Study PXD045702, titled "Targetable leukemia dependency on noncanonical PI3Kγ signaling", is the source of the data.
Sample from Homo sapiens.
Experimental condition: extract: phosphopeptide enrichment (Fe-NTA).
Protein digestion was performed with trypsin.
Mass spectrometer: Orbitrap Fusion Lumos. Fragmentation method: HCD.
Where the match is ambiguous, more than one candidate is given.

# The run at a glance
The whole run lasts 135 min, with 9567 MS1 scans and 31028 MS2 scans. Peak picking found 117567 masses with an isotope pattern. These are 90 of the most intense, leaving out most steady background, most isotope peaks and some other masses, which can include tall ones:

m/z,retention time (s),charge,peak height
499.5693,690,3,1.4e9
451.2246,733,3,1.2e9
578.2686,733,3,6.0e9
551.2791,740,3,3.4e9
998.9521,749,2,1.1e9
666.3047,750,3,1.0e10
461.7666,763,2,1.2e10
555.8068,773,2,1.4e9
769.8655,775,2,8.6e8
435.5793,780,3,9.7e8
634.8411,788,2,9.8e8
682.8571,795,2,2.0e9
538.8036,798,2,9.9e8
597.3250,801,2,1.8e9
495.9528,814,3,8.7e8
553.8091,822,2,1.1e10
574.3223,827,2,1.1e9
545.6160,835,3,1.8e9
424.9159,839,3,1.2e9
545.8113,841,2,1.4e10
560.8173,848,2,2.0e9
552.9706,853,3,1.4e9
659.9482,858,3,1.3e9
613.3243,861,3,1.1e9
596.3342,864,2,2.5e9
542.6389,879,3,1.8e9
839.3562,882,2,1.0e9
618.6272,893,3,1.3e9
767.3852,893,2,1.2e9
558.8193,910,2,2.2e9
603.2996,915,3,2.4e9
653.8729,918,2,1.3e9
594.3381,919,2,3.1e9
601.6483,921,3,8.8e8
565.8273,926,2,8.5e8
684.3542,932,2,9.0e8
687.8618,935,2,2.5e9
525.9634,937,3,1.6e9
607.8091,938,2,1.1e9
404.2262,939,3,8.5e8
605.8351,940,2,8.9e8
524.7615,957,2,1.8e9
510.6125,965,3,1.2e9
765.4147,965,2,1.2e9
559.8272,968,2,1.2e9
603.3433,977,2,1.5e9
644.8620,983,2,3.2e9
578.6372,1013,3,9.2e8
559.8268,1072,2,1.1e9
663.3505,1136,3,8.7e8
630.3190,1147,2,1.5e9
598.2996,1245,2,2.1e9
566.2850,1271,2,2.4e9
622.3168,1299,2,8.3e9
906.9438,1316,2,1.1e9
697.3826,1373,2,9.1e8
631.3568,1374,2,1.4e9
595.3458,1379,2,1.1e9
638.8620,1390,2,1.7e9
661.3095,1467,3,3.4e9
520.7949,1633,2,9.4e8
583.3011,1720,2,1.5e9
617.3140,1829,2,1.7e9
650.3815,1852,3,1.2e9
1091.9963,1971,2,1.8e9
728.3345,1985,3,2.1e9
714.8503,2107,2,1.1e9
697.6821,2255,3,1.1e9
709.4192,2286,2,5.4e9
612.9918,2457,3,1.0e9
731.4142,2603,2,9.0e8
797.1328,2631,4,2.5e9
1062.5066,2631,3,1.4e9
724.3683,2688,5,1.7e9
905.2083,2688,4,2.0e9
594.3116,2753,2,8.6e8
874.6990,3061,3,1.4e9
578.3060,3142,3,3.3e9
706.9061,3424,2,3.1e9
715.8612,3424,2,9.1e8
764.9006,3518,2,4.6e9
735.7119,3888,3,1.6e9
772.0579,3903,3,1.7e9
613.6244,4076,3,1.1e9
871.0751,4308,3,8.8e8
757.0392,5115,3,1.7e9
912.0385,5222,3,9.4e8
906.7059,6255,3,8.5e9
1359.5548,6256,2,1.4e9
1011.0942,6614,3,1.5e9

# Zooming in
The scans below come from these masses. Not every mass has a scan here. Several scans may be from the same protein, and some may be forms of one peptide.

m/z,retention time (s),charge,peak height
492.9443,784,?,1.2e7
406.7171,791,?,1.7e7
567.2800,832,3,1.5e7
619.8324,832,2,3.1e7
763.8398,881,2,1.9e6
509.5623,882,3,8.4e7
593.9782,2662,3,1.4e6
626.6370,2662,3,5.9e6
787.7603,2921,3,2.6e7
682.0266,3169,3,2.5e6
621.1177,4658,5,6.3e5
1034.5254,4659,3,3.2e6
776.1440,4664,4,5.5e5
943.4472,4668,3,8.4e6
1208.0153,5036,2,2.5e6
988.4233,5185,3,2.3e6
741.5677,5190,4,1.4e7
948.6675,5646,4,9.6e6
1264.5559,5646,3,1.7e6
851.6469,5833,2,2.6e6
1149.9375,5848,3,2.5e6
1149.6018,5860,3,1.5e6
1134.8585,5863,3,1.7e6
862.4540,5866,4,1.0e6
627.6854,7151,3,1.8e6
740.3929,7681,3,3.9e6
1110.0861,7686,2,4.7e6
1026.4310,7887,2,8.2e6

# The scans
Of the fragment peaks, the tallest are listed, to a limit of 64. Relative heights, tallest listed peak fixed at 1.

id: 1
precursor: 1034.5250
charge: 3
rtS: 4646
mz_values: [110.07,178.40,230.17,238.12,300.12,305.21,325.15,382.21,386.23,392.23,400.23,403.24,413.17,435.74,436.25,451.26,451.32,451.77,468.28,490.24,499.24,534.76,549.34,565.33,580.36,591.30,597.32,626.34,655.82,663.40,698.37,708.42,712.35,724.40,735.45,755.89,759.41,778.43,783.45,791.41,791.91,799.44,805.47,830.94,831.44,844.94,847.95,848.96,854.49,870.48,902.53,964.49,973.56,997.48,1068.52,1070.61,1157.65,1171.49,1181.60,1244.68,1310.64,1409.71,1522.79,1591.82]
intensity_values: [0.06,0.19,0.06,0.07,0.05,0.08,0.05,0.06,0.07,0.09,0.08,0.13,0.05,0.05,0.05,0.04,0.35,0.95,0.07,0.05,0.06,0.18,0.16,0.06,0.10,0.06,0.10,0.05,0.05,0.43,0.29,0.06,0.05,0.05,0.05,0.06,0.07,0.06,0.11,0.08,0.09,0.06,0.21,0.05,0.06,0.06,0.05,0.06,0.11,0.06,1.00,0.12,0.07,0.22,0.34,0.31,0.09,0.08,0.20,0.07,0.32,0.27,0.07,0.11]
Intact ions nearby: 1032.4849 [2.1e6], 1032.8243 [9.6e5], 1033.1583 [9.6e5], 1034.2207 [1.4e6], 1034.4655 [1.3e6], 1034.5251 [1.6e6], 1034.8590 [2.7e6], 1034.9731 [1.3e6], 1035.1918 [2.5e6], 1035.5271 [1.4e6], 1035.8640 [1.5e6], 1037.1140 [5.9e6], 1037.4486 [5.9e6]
Proposed peptide: (tmtpro)-YETPSDAIEVIS(ph)PASSPAPPQEK(tmtpro) [98%]
From: Nuclear receptor corepressor 1 (NCOR1, O75376)
Assignments: {"300.12": "PSD internal", "305.21": "whole tag", "403.24": "y4²⁺", "451.32": "y1", "451.77": "y5²⁺", "468.28": "b1", "580.36": "y2", "597.32": "b2", "698.37": "b3", "708.42": "y3", "805.47": "y4", "902.53": "y5", "973.56": "y6", "997.48": "b6", "1068.52": "b7", "1070.61": "y7", "1157.65": "y8", "1181.60": "b8", "1244.68": "y9", "1310.64": "b9", "1409.71": "b10", "1522.79": "b11", "1591.82": "b12-H3PO4"}

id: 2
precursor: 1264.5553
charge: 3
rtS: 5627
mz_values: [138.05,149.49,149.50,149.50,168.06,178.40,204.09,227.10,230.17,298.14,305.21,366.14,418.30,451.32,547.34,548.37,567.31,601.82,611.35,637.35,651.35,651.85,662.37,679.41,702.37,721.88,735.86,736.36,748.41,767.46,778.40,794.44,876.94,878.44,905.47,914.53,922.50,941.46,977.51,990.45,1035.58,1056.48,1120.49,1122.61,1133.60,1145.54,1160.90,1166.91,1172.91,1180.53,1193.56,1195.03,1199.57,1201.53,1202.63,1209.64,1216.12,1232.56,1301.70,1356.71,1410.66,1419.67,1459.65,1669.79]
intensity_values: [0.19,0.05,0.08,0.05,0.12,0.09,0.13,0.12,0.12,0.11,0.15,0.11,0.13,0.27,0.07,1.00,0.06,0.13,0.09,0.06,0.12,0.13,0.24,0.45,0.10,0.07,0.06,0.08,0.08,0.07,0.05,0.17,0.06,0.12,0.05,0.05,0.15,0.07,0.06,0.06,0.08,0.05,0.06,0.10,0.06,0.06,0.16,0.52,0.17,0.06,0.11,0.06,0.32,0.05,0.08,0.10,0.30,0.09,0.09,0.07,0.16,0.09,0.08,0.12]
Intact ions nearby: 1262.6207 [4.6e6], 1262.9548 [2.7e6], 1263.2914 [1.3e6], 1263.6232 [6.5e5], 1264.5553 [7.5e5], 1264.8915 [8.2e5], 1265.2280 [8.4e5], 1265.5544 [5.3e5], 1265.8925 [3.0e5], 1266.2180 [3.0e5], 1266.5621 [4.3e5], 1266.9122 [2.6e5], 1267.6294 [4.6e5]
Proposed peptide: (tmtpro)-LEDSEVRS(ph)VAS(ph)NQS(ph)EMEFSSLQDMPK(tmtpro) [98%]
From: Cell cycle and apoptosis regulator protein 2 (CCAR2, Q8N163)
Assignments: {"305.21": "whole tag", "418.30": "b1", "451.32": "y1", "547.34": "b2", "548.37": "y2", "567.31": "b7²⁺", "601.82": "b8-H3PO4²⁺", "651.35": "b9-H3PO4²⁺", "651.85": "b9-H3PO4²⁺+i", "662.37": "b3", "679.41": "y3", "735.86": "b10²⁺", "736.36": "b10²⁺+i", "794.44": "y4", "878.44": "b5", "905.47": "y5-NH3", "922.50": "y5", "977.51": "b6", "1035.58": "y6", "1122.61": "y7", "1133.60": "b7", "1202.63": "b8-H3PO4", "1209.64": "y8", "1301.70": "b9-H3PO4", "1356.71": "y9"}

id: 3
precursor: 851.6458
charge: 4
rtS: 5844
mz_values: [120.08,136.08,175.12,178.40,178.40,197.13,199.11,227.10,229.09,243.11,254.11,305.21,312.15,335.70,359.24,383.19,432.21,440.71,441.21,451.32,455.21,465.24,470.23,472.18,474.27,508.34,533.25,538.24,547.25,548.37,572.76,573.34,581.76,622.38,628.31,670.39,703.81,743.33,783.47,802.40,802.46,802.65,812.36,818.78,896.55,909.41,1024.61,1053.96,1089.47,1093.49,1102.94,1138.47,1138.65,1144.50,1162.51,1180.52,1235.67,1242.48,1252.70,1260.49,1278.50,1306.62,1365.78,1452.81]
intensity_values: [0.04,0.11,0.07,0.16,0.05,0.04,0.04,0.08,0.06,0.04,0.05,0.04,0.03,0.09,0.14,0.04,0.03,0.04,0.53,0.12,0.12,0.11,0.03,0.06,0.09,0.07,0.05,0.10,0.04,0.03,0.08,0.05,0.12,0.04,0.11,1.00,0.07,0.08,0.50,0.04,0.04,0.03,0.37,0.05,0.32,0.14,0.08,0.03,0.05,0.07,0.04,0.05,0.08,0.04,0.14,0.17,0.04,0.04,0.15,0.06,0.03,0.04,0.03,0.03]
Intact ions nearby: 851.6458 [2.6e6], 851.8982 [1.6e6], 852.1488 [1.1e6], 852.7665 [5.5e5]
Proposed peptide: (tmtpro)-C(cam)YDS(ph)PPSSPEMNNSSINNQLLPVDAIR as its M+1 isotope [70%]; or (tmtpro)-C(cam)YDS(ph)PPSSPEMN(deam)NSSINNQLLPVDAIR [15%]; or (tmtpro)-C(cam)YDS(ph)PPSSPEMNN(deam)SSINNQLLPVDAIR [10%]
A deamidated peptide is hard to tell from a heavier isotope of the unmodified one.
From: Protein PALS2 (PALS2, Q9NZW5)
Assignments (top candidate): {"136.08": "immonium Y", "175.12": "y1", "197.13": "PV internal", "199.11": "PE-CO internal", "227.10": "PE internal", "229.09": "NN internal", "243.11": "NQ internal", "305.21": "whole tag", "312.15": "PVD internal", "335.70": "y6²⁺", "359.24": "y3", "383.19": "PVDA internal", "465.24": "b1", "470.23": "INNQ internal", "472.18": "PEMN internal", "474.27": "y4", "573.34": "y5", "628.31": "b2", "670.39": "y6", "743.33": "b3", "783.47": "y7", "812.36": "b4-H3PO4", "896.55": "y8", "909.41": "b5-H3PO4", "1024.61": "y9", "1093.49": "b7-H3PO4", "1138.65": "y10", "1180.52": "b8-H3PO4", "1235.67": "y11-NH3", "1252.70": "y11", "1260.49": "b8-H2O", "1278.50": "b8", "1365.78": "y12", "1452.81": "y13"}

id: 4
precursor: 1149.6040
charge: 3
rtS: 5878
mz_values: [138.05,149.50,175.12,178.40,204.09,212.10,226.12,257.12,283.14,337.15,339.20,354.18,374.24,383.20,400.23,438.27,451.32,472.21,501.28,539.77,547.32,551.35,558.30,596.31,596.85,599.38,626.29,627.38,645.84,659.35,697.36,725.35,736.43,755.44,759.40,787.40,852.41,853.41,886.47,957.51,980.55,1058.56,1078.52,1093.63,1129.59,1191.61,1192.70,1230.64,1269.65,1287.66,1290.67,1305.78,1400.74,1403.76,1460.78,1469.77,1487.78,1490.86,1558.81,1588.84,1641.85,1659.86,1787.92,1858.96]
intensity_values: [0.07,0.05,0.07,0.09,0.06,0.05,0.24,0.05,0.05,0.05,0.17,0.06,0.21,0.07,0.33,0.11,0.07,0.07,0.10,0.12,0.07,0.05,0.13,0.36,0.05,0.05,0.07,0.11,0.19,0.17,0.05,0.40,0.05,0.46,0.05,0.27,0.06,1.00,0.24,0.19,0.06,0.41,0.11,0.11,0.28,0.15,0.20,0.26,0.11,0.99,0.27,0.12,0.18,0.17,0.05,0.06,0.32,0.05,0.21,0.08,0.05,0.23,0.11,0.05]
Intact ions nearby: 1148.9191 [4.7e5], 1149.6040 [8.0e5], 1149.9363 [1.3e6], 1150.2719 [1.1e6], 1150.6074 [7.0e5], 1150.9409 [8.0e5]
Proposed peptide: (tmtpro)-S(ph)PGVQPQLVLGGAAQTASLGTATAVQTGTPQR [99%]
From: Transcription initiation factor TFIID subunit 4 (TAF4, O00268)
Assignments: {"175.12": "y1", "226.12": "QP internal", "257.12": "GGAA internal", "339.20": "PQL internal", "354.18": "QPQ internal", "383.20": "y3-NH3", "400.23": "y3", "438.27": "PQLV internal", "472.21": "b1", "501.28": "y4", "551.35": "PQLVL internal", "558.30": "y5", "626.29": "b3", "627.38": "b4-H3PO4", "659.35": "y6", "697.36": "a4", "725.35": "b4", "755.44": "b5-H3PO4", "787.40": "y7", "853.41": "b5", "886.47": "y8", "957.51": "y9", "980.55": "b7-H3PO4", "1058.56": "y10", "1078.52": "b7", "1093.63": "b8-H3PO4", "1129.59": "y11", "1191.61": "b8", "1192.70": "b9-H3PO4", "1230.64": "y12", "1269.65": "y13-H2O", "1287.66": "y13", "1290.67": "b9", "1305.78": "b10-H3PO4", "1400.74": "y14", "1403.76": "b10", "1460.78": "b11", "1469.77": "y15-H2O", "1487.78": "y15", "1490.86": "b13-H3PO4", "1558.81": "y16", "1588.84": "b13", "1659.86": "b14", "1787.92": "b15", "1858.96": "y19"}

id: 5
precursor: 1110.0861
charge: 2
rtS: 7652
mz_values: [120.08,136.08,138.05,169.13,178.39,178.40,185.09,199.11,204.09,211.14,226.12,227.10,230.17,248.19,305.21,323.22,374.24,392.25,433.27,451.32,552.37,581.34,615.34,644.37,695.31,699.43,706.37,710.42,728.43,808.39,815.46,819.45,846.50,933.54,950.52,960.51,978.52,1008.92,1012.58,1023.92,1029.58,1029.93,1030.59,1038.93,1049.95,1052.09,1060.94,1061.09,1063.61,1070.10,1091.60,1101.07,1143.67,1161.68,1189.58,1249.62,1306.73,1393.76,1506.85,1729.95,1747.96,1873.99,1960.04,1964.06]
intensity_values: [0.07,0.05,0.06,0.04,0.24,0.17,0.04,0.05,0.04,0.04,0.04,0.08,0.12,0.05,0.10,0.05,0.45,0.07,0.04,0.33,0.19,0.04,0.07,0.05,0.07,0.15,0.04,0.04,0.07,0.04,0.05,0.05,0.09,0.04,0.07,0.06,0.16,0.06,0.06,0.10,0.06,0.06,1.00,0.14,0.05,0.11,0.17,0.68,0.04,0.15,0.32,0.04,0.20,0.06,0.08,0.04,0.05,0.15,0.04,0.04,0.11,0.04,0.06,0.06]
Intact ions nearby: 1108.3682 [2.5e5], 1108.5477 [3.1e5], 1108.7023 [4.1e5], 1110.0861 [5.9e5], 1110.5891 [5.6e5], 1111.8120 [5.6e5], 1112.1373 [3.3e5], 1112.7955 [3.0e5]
Proposed peptide: (tmtpro)-S(ph)PGSISYLPSFFTK(tmtpro) [99%]
From: Nuclear receptor corepressor 1 (NCOR1, O75376)
Assignments: {"120.08": "immonium F", "136.08": "immonium Y", "185.09": "PS internal", "211.14": "LP internal", "305.21": "whole tag", "451.32": "y1", "552.37": "y2", "615.34": "b4-H3PO4", "695.31": "b4-H2O", "699.43": "y3", "728.43": "b5-H3PO4", "808.39": "b5-H2O", "815.46": "b6-H3PO4", "846.50": "y4", "933.54": "y5", "978.52": "b7-H3PO4", "1012.58": "y6-H2O", "1030.59": "y6", "1061.09": "precursor-H3PO4²⁺", "1091.60": "b8-H3PO4", "1101.07": "precursor-H2O²⁺", "1143.67": "y7", "1189.58": "b8", "1306.73": "y8", "1393.76": "y9", "1506.85": "y10", "1729.95": "y13-H2O", "1747.96": "y13"}

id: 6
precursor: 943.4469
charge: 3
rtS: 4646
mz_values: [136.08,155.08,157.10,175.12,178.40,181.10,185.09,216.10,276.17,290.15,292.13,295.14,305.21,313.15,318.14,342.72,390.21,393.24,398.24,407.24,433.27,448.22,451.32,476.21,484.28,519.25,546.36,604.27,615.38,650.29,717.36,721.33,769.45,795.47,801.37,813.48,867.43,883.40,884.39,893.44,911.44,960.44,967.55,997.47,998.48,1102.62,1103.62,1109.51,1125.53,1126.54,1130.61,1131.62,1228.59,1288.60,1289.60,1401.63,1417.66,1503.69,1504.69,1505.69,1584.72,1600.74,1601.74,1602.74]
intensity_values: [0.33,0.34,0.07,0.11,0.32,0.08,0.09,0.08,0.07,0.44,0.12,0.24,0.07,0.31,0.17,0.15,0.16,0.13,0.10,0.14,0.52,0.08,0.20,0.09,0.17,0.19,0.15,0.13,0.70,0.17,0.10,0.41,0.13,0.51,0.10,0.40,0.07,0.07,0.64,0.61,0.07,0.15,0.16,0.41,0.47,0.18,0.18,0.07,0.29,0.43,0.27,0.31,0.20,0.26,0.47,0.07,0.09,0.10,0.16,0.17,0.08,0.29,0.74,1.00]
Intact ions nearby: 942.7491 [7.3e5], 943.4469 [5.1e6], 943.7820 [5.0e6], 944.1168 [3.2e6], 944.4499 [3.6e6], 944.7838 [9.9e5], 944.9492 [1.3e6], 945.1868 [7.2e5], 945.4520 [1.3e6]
Proposed peptide: (tmtpro)-QLS(ph)PTPGYPSQYQLYAMENTR [99%]
From: Nuclear receptor corepressor 1 (NCOR1, O75376)
Assignments: {"136.08": "immonium Y", "155.08": "PG internal", "157.10": "PS-CO internal", "175.12": "y1", "185.09": "PS internal", "216.10": "SQ internal", "276.17": "y2", "292.13": "QY internal", "295.14": "PSQ-H2O internal", "305.21": "whole tag", "313.15": "PSQ internal", "318.14": "PGY internal", "390.21": "y3", "433.27": "b1", "476.21": "YPSQ internal", "519.25": "y4", "546.36": "b2", "604.27": "PSQYQ internal", "615.38": "b3-H3PO4", "650.29": "y5", "717.36": "PSQYQL internal", "721.33": "y6", "813.48": "b5-H3PO4", "884.39": "y7", "893.44": "b5-H2O", "967.55": "b7-H3PO4", "997.47": "y8", "998.48": "y8+i", "1125.53": "y9", "1130.61": "b8-H3PO4", "1131.62": "b8-H3PO4+i", "1228.59": "b8", "1288.60": "y10", "1503.69": "y12", "1504.69": "y12+i", "1505.69": "y12+2i", "1600.74": "y13"}

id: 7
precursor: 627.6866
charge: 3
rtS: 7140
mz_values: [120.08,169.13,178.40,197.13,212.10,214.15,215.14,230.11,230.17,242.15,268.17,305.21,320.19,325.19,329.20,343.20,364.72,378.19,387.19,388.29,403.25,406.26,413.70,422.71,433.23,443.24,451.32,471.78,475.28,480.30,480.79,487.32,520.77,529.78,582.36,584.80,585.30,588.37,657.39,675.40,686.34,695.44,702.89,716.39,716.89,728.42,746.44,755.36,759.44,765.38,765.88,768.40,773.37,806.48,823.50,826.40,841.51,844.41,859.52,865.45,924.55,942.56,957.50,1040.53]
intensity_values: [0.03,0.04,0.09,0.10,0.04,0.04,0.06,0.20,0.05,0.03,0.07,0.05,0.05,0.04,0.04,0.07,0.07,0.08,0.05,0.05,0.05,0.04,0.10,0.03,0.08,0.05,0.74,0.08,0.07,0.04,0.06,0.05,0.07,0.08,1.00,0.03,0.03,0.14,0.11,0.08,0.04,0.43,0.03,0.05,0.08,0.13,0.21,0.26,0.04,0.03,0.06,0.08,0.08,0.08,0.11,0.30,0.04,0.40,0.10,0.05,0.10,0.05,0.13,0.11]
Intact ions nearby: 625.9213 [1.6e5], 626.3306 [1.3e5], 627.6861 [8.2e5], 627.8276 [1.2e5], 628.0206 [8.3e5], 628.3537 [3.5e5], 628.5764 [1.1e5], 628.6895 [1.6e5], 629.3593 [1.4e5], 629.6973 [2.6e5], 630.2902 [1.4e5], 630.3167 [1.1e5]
Proposed peptide: (tmtpro)-TS(ph)LSALTQLMK(tmtpro) [98%]
From: Syntaxin-binding protein 3 (STXBP3, O00186)
Assignments: {"197.13": "LT-H2O internal", "212.10": "TQ-H2O internal", "214.15": "QL-CO internal", "215.14": "LT internal", "230.11": "TQ internal", "242.15": "QL internal", "305.21": "whole tag", "325.19": "LTQ-H2O internal", "343.20": "LTQ internal", "406.26": "b1", "451.32": "y1", "475.28": "b2-H3PO4", "582.36": "y2", "588.37": "b3-H3PO4", "675.40": "b4-H3PO4", "686.34": "b3", "695.44": "y3", "746.44": "b5-H3PO4", "755.36": "b4-H2O", "773.37": "b4", "806.48": "y4-NH3", "823.50": "y4", "826.40": "b5-H2O", "844.41": "b5", "859.52": "b6-H3PO4", "924.55": "y5", "957.50": "b6", "1040.53": "b7-H2O"}

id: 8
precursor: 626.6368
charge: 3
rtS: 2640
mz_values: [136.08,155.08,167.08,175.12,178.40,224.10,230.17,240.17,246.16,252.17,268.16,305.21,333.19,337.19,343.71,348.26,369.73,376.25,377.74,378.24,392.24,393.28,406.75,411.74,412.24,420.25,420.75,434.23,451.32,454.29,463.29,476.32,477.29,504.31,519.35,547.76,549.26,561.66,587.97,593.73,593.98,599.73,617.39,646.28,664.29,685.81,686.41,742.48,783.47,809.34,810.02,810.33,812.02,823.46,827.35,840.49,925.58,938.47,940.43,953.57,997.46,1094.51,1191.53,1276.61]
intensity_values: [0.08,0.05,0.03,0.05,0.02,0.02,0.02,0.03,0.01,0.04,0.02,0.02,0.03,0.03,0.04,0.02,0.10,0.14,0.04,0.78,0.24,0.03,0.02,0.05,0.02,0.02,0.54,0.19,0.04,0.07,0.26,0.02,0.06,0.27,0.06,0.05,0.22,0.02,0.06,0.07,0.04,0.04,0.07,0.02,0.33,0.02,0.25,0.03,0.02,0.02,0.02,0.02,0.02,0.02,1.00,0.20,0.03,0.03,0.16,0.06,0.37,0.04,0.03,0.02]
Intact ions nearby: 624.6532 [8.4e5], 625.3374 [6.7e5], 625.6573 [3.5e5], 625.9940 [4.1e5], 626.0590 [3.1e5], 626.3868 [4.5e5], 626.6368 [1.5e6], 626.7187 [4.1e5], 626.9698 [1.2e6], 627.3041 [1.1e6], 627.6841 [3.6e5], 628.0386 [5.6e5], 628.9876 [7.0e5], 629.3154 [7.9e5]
Proposed peptide: (tmtpro)-AQLS(ph)PGIYDDTSAR [99%]
From: Nuclear receptor corepressor 1 (NCOR1, O75376)
Assignments: {"136.08": "immonium Y", "155.08": "PG internal", "175.12": "y1", "246.16": "y2", "268.16": "PGI internal", "305.21": "whole tag", "333.19": "y3", "348.26": "a1", "376.25": "b1", "434.23": "y4", "476.32": "a2", "504.31": "b2", "547.76": "y10²⁺", "549.26": "y5", "593.98": "precursor-H3PO4³⁺", "617.39": "b3", "646.28": "y6-H2O", "664.29": "y6", "686.41": "b4-H3PO4", "783.47": "b5-H3PO4", "809.34": "y7-H2O", "810.33": "y7-NH3", "827.35": "y7", "840.49": "b6-H3PO4", "938.47": "b6", "940.43": "y8", "953.57": "b7-H3PO4", "997.46": "y9", "1094.51": "y10", "1276.61": "y12-H3PO4"}

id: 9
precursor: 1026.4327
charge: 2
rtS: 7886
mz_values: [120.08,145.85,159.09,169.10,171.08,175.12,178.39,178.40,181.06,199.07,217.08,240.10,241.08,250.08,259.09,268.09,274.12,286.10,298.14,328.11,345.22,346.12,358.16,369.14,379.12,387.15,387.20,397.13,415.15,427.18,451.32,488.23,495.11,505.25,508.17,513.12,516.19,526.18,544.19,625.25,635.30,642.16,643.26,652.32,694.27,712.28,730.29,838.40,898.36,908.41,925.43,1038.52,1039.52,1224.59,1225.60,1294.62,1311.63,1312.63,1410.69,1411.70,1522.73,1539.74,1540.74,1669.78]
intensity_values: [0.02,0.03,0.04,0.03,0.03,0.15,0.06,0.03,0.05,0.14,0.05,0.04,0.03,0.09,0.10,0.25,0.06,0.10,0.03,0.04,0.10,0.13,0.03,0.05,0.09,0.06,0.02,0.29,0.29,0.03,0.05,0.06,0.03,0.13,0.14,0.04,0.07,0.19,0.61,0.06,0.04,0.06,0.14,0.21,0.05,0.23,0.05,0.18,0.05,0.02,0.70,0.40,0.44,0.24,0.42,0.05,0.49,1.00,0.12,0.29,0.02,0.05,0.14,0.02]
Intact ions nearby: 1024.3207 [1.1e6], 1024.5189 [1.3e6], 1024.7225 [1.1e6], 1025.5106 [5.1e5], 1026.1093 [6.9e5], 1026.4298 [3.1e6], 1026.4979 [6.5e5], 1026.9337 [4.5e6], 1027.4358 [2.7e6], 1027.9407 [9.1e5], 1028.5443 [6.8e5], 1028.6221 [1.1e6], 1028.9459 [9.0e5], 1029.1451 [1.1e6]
Proposed peptide: (ac)-SSS(ph)EEVSWISWFC(cam)GLR [60%]; or (ac)-S(ph)SSEEVSWISWFC(cam)GLR [20%]; or (ac)-SS(ph)SEEVSWISWFC(cam)GLR [15%]
The fragments leave the site open.
From: Casein kinase II subunit beta (CSNK2B, P67870)
Assignments (top candidate): {"120.08": "immonium F", "159.09": "immonium W", "175.12": "y1", "199.07": "b2-H2O", "217.08": "b2", "241.08": "EE-H2O internal", "259.09": "EE internal", "274.12": "SW internal", "286.10": "b3-H3PO4", "345.22": "y3", "358.16": "EEV internal", "387.20": "SWI internal", "415.15": "b4-H3PO4", "488.23": "y4-NH3", "495.11": "b4-H2O", "505.25": "y4", "513.12": "b4", "544.19": "b5-H3PO4", "635.30": "y5-NH3", "642.16": "b5", "643.26": "b6-H3PO4", "652.32": "y5", "730.29": "b7-H3PO4", "838.40": "y6", "908.41": "y7-NH3", "925.43": "y7", "1038.52": "y8", "1039.52": "y8+i", "1224.59": "y9", "1311.63": "y10", "1410.69": "y11", "1539.74": "y12"}

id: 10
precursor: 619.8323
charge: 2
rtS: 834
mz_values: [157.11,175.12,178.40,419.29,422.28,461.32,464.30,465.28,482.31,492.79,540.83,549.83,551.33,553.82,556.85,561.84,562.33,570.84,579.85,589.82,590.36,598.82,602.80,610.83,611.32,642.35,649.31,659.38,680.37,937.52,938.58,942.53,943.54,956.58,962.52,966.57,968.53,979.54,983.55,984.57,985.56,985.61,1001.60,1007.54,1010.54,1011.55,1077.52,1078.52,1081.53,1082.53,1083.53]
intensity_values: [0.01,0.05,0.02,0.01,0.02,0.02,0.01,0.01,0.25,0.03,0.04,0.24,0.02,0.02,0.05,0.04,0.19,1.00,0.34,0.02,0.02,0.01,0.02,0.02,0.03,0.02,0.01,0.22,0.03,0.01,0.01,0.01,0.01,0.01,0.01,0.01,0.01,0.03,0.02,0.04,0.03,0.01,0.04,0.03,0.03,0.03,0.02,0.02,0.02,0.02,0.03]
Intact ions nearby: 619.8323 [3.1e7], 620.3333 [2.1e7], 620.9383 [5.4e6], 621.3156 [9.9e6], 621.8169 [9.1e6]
Proposed peptide: (tmtpro)-RES(ph)PPIR [98%]
From: Nuclear receptor corepressor 1 (NCOR1, O75376)
Assignments: {"157.11": "y1-H2O", "175.12": "y1", "461.32": "b1", "464.30": "y4-H2O", "465.28": "y4-NH3", "482.31": "y4", "551.33": "y5-H3PO4", "570.84": "precursor-H3PO4²⁺", "590.36": "b2", "610.83": "precursor-H2O²⁺", "611.32": "precursor-NH3²⁺", "649.31": "y5", "659.38": "b3-H3PO4", "680.37": "y6-H3PO4", "966.57": "b6-H3PO4"}

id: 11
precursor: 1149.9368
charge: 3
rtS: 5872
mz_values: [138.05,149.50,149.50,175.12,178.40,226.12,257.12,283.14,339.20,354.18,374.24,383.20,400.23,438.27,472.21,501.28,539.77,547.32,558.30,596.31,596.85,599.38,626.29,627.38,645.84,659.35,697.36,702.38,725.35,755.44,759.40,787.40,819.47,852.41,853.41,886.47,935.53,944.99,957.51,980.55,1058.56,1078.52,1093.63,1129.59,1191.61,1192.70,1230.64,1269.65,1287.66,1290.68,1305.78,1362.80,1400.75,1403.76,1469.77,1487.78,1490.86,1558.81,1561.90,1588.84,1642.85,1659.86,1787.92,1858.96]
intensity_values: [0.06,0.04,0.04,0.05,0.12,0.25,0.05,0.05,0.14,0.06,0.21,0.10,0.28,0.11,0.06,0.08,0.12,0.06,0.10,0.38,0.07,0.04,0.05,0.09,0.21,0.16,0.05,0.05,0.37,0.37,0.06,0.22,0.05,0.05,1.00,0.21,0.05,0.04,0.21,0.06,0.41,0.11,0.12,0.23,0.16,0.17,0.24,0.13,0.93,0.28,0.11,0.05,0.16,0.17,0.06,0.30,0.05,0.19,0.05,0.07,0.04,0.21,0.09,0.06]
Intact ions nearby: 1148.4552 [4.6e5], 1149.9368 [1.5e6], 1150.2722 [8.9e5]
Proposed peptide: (tmtpro)-S(ph)PGVQPQLVLGGAAQTASLGTATAVQTGTPQR as its M+1 isotope [99%]
From: Transcription initiation factor TFIID subunit 4 (TAF4, O00268)
Assignments: {"175.12": "y1", "226.12": "QP internal", "257.12": "GGAA internal", "339.20": "PQL internal", "354.18": "QPQ internal", "383.20": "y3-NH3", "400.23": "y3", "438.27": "PQLV internal", "472.21": "b1", "501.28": "y4", "558.30": "y5", "626.29": "b3", "627.38": "b4-H3PO4", "659.35": "y6", "697.36": "a4", "725.35": "b4", "755.44": "b5-H3PO4", "787.40": "y7", "853.41": "b5", "886.47": "y8", "957.51": "y9", "980.55": "b7-H3PO4", "1058.56": "y10", "1078.52": "b7", "1093.63": "b8-H3PO4", "1129.59": "y11", "1191.61": "b8", "1192.70": "b9-H3PO4", "1230.64": "y12", "1269.65": "y13-H2O", "1287.66": "y13", "1290.68": "b9", "1305.78": "b10-H3PO4", "1362.80": "b11-H3PO4", "1400.75": "y14", "1403.76": "b10", "1469.77": "y15-H2O", "1487.78": "y15", "1490.86": "b13-H3PO4", "1558.81": "y16", "1561.90": "b14-H3PO4", "1588.84": "b13", "1642.85": "b14-NH3", "1659.86": "b14", "1787.92": "b15", "1858.96": "y19"}

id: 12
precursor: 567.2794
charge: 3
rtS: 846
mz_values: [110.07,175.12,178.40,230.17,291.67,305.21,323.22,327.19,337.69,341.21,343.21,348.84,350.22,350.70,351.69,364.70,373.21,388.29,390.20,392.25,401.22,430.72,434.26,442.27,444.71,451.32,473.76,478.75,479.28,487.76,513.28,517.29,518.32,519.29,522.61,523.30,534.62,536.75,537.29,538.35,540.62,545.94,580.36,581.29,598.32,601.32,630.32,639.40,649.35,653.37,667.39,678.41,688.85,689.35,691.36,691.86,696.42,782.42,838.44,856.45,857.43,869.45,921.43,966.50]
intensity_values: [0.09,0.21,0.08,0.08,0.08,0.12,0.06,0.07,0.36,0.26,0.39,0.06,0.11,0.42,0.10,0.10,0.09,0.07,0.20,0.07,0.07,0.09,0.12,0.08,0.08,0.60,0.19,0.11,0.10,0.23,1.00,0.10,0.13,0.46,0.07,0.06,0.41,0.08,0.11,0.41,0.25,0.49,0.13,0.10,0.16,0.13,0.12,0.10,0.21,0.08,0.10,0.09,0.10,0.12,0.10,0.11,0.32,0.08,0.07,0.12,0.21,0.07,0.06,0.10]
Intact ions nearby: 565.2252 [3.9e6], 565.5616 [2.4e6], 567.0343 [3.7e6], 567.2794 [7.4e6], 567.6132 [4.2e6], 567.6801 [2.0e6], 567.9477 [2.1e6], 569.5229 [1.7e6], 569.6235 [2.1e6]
Proposed peptide: (tmtpro)-SSTS(ph)PC(cam)GTSK(tmtpro) [80%]; or (tmtpro)-SST(ph)SPC(cam)GTSK(tmtpro) [20%]
The fragments leave the site open.
From: Nuclear receptor corepressor 1 (NCOR1, O75376)
Assignments (top candidate): {"305.21": "whole tag", "392.25": "b1", "451.32": "y1", "479.28": "b2", "534.62": "precursor-H3PO4³⁺", "538.35": "y2", "639.40": "y3", "649.35": "b4-H3PO4", "678.41": "y4-H2O", "696.42": "y4", "838.44": "y5-H2O", "856.45": "y5"}

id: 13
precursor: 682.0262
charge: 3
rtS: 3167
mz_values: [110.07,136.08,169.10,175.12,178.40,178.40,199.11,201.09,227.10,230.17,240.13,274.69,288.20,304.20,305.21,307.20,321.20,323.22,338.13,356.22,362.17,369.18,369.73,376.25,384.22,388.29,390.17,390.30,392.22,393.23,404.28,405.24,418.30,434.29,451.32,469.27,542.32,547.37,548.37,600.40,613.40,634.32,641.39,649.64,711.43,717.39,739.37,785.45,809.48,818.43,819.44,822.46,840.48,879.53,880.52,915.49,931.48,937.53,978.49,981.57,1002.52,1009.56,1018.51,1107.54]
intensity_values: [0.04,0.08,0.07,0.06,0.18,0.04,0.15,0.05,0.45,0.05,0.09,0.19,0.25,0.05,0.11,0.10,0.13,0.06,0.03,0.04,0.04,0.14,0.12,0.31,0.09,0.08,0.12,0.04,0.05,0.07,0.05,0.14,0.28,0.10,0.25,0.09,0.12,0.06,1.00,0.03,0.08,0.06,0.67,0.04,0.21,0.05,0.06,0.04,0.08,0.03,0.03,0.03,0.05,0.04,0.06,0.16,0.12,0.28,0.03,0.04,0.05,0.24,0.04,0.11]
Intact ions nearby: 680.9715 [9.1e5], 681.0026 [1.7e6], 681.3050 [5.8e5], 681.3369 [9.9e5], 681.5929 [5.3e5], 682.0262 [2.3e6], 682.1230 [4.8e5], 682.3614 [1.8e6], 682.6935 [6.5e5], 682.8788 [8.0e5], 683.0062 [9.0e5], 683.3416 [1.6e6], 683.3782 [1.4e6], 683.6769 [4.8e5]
Proposed peptide: (tmtpro)-APS(ph)VPAAEPEYPK(tmtpro) [99%]
From: Adenylate kinase 2, mitochondrial (AK2, P54819)
Assignments: {"136.08": "immonium Y", "169.10": "PA internal", "199.11": "EP-CO internal", "201.09": "AE internal", "227.10": "EP internal", "240.13": "PAA internal", "274.69": "y2²⁺", "305.21": "whole tag", "356.22": "y3²⁺", "369.18": "PAAE internal", "376.25": "b1", "390.17": "PEY internal", "434.29": "y1-NH3", "451.32": "y1", "469.27": "y5²⁺", "542.32": "b3-H3PO4", "548.37": "y2", "641.39": "b4-H3PO4", "711.43": "y3", "739.37": "b4", "809.48": "b6-H3PO4", "822.46": "y4-H2O", "840.48": "y4", "880.52": "b7-H3PO4", "937.53": "y5", "978.49": "b7", "1009.56": "b8-H3PO4", "1107.54": "b8"}

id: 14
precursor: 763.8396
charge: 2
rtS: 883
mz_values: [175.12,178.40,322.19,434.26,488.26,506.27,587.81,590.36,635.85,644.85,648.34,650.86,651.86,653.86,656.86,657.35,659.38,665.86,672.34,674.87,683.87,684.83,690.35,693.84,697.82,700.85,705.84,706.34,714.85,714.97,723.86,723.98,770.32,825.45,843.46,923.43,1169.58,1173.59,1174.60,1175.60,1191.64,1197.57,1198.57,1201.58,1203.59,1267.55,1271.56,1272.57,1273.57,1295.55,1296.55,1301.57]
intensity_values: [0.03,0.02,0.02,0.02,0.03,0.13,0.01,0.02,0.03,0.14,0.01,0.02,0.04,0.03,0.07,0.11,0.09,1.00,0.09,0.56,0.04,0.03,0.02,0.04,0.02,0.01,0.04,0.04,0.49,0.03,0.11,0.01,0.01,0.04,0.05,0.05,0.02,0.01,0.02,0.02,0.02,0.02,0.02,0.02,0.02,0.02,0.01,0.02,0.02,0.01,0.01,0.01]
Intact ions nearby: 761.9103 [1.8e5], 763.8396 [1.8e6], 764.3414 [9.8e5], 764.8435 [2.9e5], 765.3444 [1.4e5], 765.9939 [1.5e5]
Proposed peptide: (tmtpro)-ERS(ph)PS(ph)PSFR [95%]
From: Choline-phosphate cytidylyltransferase A (PCYT1A, P49585)
Assignments: {"175.12": "y1", "322.19": "y2", "434.26": "b1", "488.26": "y4-H2O", "506.27": "y4", "590.36": "b2", "659.38": "b3-H3PO4", "672.34": "y6-H3PO4", "714.85": "precursor-H3PO4²⁺", "770.32": "y6", "923.43": "b5-H3PO4"}

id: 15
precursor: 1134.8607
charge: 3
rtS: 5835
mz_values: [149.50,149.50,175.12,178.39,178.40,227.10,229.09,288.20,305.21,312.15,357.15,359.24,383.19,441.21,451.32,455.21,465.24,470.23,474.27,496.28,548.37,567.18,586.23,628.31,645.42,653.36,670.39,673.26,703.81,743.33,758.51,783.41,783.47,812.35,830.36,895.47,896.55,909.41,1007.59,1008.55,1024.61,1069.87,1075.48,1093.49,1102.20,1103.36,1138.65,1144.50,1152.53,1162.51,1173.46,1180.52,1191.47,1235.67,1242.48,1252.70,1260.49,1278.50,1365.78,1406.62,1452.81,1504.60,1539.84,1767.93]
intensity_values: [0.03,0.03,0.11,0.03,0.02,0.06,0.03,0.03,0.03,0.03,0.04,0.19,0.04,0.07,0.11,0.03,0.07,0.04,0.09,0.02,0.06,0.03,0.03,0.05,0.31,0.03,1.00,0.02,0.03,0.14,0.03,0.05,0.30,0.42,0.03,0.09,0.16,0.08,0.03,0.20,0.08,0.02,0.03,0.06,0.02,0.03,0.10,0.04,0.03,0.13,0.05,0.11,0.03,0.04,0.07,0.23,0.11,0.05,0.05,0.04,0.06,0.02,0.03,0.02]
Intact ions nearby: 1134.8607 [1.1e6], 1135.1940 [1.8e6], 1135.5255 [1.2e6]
Proposed peptide: (tmtpro)-C(cam)YDS(ph)PPSSPEMNNSSINNQLLPVDAIR [95%]
From: Protein PALS2 (PALS2, Q9NZW5)
Assignments: {"175.12": "y1", "227.10": "PE internal", "229.09": "NN internal", "288.20": "y2", "305.21": "whole tag", "312.15": "PVD internal", "357.15": "NNQ internal", "359.24": "y3", "383.19": "PVDA internal", "465.24": "b1", "470.23": "INNQ internal", "474.27": "y4", "496.28": "PVDAI internal", "586.23": "PEMNN internal", "628.31": "b2", "653.36": "y6-NH3", "670.39": "y6", "673.26": "PEMNNS internal", "743.33": "b3", "783.47": "y7", "812.35": "b4-H3PO4", "896.55": "y8", "909.41": "b5-H3PO4", "1007.59": "y9-NH3", "1024.61": "y9", "1093.49": "b7-H3PO4", "1102.20": "precursor-H3PO4³⁺", "1138.65": "y10", "1173.46": "b7-H2O", "1180.52": "b8-H3PO4", "1191.47": "b7", "1235.67": "y11-NH3", "1252.70": "y11", "1260.49": "b8-H2O", "1278.50": "b8", "1365.78": "y12", "1406.62": "b10-H3PO4", "1452.81": "y13", "1504.60": "b10", "1539.84": "y14", "1767.93": "y16"}

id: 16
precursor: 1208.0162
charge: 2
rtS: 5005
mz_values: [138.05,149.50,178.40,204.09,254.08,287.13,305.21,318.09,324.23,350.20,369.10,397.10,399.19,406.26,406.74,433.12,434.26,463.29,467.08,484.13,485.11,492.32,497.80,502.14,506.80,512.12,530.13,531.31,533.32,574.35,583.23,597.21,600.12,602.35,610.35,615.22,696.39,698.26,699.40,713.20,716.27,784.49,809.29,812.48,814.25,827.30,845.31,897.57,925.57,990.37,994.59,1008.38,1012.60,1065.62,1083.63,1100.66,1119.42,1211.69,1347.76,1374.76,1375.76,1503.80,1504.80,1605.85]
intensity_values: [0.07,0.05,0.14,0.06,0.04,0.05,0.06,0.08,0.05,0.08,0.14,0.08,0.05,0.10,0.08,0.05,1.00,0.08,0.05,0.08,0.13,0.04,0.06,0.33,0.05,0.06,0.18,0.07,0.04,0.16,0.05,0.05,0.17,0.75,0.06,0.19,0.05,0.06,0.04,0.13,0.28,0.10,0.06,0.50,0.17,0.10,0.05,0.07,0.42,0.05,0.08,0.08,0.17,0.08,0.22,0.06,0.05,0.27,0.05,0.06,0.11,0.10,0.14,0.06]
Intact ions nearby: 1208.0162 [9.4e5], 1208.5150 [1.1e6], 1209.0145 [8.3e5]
Proposed peptide: (tmtpro)-EPAPLLSAQYETLS(ph)DS(ph)DD [95%]
From: Nuclear receptor corepressor 1 (NCOR1, O75376)
Assignments: {"287.13": "SAQ internal", "305.21": "whole tag", "318.09": "y3-H3PO4", "324.23": "PLL internal", "406.26": "a1", "433.12": "y4-H3PO4", "434.26": "b1", "492.32": "PAPLL internal", "531.31": "b2", "574.35": "a3", "600.12": "y5-H3PO4", "602.35": "b3", "610.35": "PLLSAQ internal", "699.40": "b4", "713.20": "y6-H3PO4", "784.49": "a5", "812.48": "b5", "814.25": "y7-H3PO4", "897.57": "a6", "925.57": "b6", "994.59": "b7-H2O", "1012.60": "b7", "1065.62": "b8-H2O", "1083.63": "b8", "1211.69": "b9", "1374.76": "b10", "1503.80": "b11", "1504.80": "b11+i"}

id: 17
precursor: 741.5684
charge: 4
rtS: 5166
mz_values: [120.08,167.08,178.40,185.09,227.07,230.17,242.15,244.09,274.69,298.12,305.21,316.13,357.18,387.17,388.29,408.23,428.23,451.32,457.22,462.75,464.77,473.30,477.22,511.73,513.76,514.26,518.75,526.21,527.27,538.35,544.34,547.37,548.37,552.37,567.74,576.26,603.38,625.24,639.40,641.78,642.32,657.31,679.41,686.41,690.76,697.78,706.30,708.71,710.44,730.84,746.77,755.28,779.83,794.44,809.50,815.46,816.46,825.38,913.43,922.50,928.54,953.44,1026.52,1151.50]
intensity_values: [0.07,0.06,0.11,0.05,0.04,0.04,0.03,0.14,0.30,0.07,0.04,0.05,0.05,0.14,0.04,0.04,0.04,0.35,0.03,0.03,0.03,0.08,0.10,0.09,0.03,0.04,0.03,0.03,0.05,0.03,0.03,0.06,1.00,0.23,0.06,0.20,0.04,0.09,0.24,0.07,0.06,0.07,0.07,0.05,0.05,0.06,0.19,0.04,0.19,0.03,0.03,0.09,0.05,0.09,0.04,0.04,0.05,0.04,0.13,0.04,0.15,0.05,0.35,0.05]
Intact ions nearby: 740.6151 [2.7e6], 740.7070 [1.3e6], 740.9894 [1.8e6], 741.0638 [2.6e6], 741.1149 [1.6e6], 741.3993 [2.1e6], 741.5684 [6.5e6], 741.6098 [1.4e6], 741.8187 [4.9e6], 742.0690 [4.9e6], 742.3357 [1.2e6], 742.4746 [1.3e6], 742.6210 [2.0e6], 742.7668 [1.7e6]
Against scan 2, this peptide measures about 828.40 Da lighter. Recurring here: that scan's y1, y2, y3, y4 and y5.
Proposed peptide: (tmtpro)-S(ph)VAS(ph)NQS(ph)EMEFSSLQDMPK(tmtpro) [95%]
From: Cell cycle and apoptosis regulator protein 2 (CCAR2, Q8N163)
Assignments: {"120.08": "immonium F", "274.69": "y2²⁺", "305.21": "whole tag", "357.18": "LQD internal", "451.32": "y1", "473.30": "b2-H3PO4", "544.34": "b3-H3PO4", "548.37": "y2", "642.32": "b3", "679.41": "y3", "794.44": "y4", "825.38": "b5-H3PO4", "922.50": "y5", "953.44": "b6-H3PO4"}

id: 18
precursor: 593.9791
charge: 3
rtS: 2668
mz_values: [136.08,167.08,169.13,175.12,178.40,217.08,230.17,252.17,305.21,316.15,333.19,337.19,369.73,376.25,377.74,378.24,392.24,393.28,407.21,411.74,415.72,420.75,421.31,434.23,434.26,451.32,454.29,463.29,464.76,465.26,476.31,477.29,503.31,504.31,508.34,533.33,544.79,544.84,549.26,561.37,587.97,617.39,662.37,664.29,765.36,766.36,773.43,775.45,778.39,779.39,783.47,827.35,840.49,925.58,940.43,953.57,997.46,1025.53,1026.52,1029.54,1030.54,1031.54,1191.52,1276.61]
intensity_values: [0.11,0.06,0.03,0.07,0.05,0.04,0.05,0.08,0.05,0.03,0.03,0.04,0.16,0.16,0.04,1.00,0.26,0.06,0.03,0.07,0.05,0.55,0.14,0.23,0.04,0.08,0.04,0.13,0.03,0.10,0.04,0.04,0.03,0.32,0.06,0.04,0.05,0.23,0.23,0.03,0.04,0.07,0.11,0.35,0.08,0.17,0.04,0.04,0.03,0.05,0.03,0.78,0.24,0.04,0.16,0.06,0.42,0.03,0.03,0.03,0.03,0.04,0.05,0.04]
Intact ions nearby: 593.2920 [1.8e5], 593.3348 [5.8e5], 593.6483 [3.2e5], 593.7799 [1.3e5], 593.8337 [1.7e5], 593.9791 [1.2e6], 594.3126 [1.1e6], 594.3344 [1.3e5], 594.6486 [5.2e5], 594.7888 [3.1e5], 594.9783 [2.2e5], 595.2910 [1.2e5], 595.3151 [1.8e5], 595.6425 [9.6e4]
Relative to scan 8, this peptide measures about 97.97 Da lighter. The peaks in common include that scan's y1, y3, y4, y5, y6, y7, y8 and y9. Moved by the same mass: that scan's b6 to 840.49.
Proposed peptide: (tmtpro)-AQLS(-h2o)PGIYDDTSAR [90%]
From: Nuclear receptor corepressor 1 (NCOR1, O75376)
Assignments: {"136.08": "immonium Y", "167.08": "S(-h2o)P internal", "175.12": "y1", "217.08": "DT internal", "305.21": "whole tag", "333.19": "y3", "337.19": "LS(-h2o)PG internal", "376.25": "b1", "434.23": "y4", "476.31": "a2", "504.31": "b2", "549.26": "y5", "587.97": "precursor-H2O³⁺", "617.39": "b3", "664.29": "y6", "783.47": "b5", "827.35": "y7", "840.49": "b6", "925.58": "a7", "940.43": "y8", "953.57": "b7", "997.46": "y9", "1276.61": "y12"}

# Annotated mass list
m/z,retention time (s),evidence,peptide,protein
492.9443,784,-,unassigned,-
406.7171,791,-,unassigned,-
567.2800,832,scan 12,(tmtpro)-SSTS(ph)PC(cam)GTSK(tmtpro) (site uncertain),NCOR1
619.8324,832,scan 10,(tmtpro)-RES(ph)PPIR,NCOR1
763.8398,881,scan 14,(tmtpro)-ERS(ph)PS(ph)PSFR,PCYT1A
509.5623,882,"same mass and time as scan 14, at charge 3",(tmtpro)-ERS(ph)PS(ph)PSFR,PCYT1A
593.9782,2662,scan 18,(tmtpro)-AQLS(-h2o)PGIYDDTSAR,NCOR1
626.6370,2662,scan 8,(tmtpro)-AQLS(ph)PGIYDDTSAR,NCOR1
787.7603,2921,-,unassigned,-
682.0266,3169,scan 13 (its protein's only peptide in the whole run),(tmtpro)-APS(ph)VPAAEPEYPK(tmtpro),AK2 (rests on one peptide)
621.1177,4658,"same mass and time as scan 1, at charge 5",(tmtpro)-YETPSDAIEVIS(ph)PASSPAPPQEK(tmtpro),NCOR1
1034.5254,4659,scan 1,(tmtpro)-YETPSDAIEVIS(ph)PASSPAPPQEK(tmtpro),NCOR1
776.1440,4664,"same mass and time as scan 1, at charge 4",(tmtpro)-YETPSDAIEVIS(ph)PASSPAPPQEK(tmtpro),NCOR1
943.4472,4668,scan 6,(tmtpro)-QLS(ph)PTPGYPSQYQLYAMENTR,NCOR1
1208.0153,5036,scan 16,(tmtpro)-EPAPLLSAQYETLS(ph)DS(ph)DD,NCOR1
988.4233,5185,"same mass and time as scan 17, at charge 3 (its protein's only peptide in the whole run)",(tmtpro)-S(ph)VAS(ph)NQS(ph)EMEFSSLQDMPK(tmtpro),CCAR2 (rests on one peptide)
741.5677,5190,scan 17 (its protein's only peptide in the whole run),(tmtpro)-S(ph)VAS(ph)NQS(ph)EMEFSSLQDMPK(tmtpro),CCAR2 (rests on one peptide)
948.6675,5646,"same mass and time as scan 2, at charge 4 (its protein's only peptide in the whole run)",(tmtpro)-LEDSEVRS(ph)VAS(ph)NQS(ph)EMEFSSLQDMPK(tmtpro),CCAR2 (rests on one peptide)
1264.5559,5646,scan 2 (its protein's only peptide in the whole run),(tmtpro)-LEDSEVRS(ph)VAS(ph)NQS(ph)EMEFSSLQDMPK(tmtpro),CCAR2 (rests on one peptide)
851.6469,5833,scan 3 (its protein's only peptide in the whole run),(tmtpro)-C(cam)YDS(ph)PPSSPEMNNSSINNQLLPVDAIR as its M+1 isotope (uncertain),PALS2 (rests on one peptide)
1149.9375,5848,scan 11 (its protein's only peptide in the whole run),(tmtpro)-S(ph)PGVQPQLVLGGAAQTASLGTATAVQTGTPQR as its M+1 isotope,TAF4 (rests on one peptide)
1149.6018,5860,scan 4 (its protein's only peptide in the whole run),(tmtpro)-S(ph)PGVQPQLVLGGAAQTASLGTATAVQTGTPQR,TAF4 (rests on one peptide)
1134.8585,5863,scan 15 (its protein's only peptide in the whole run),(tmtpro)-C(cam)YDS(ph)PPSSPEMNNSSINNQLLPVDAIR,PALS2 (rests on one peptide)
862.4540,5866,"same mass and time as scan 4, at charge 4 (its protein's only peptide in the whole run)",(tmtpro)-S(ph)PGVQPQLVLGGAAQTASLGTATAVQTGTPQR,TAF4 (rests on one peptide)
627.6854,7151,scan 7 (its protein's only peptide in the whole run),(tmtpro)-TS(ph)LSALTQLMK(tmtpro),STXBP3 (rests on one peptide)
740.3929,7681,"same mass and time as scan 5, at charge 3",(tmtpro)-S(ph)PGSISYLPSFFTK(tmtpro),NCOR1
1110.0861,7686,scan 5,(tmtpro)-S(ph)PGSISYLPSFFTK(tmtpro),NCOR1
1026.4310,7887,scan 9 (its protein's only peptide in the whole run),(ac)-SSS(ph)EEVSWISWFC(cam)GLR (site uncertain),CSNK2B (rests on one peptide)

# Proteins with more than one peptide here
- Scans 1, 5, 6, 8, 10, 12, 16 and 18: 7 peptides of Nuclear receptor corepressor 1 (NCOR1, O75376). These scans cover residues 989-998, 1320-1326, 1469-1482, 1590-1610, 1966-1988, 2184-2197 and 2423-2440 of its 2440 residues.
- Scans 2 and 17: 2 peptides of Cell cycle and apoptosis regulator protein 2 (CCAR2, Q8N163). These scans cover residues 668-693 of its 923 residues.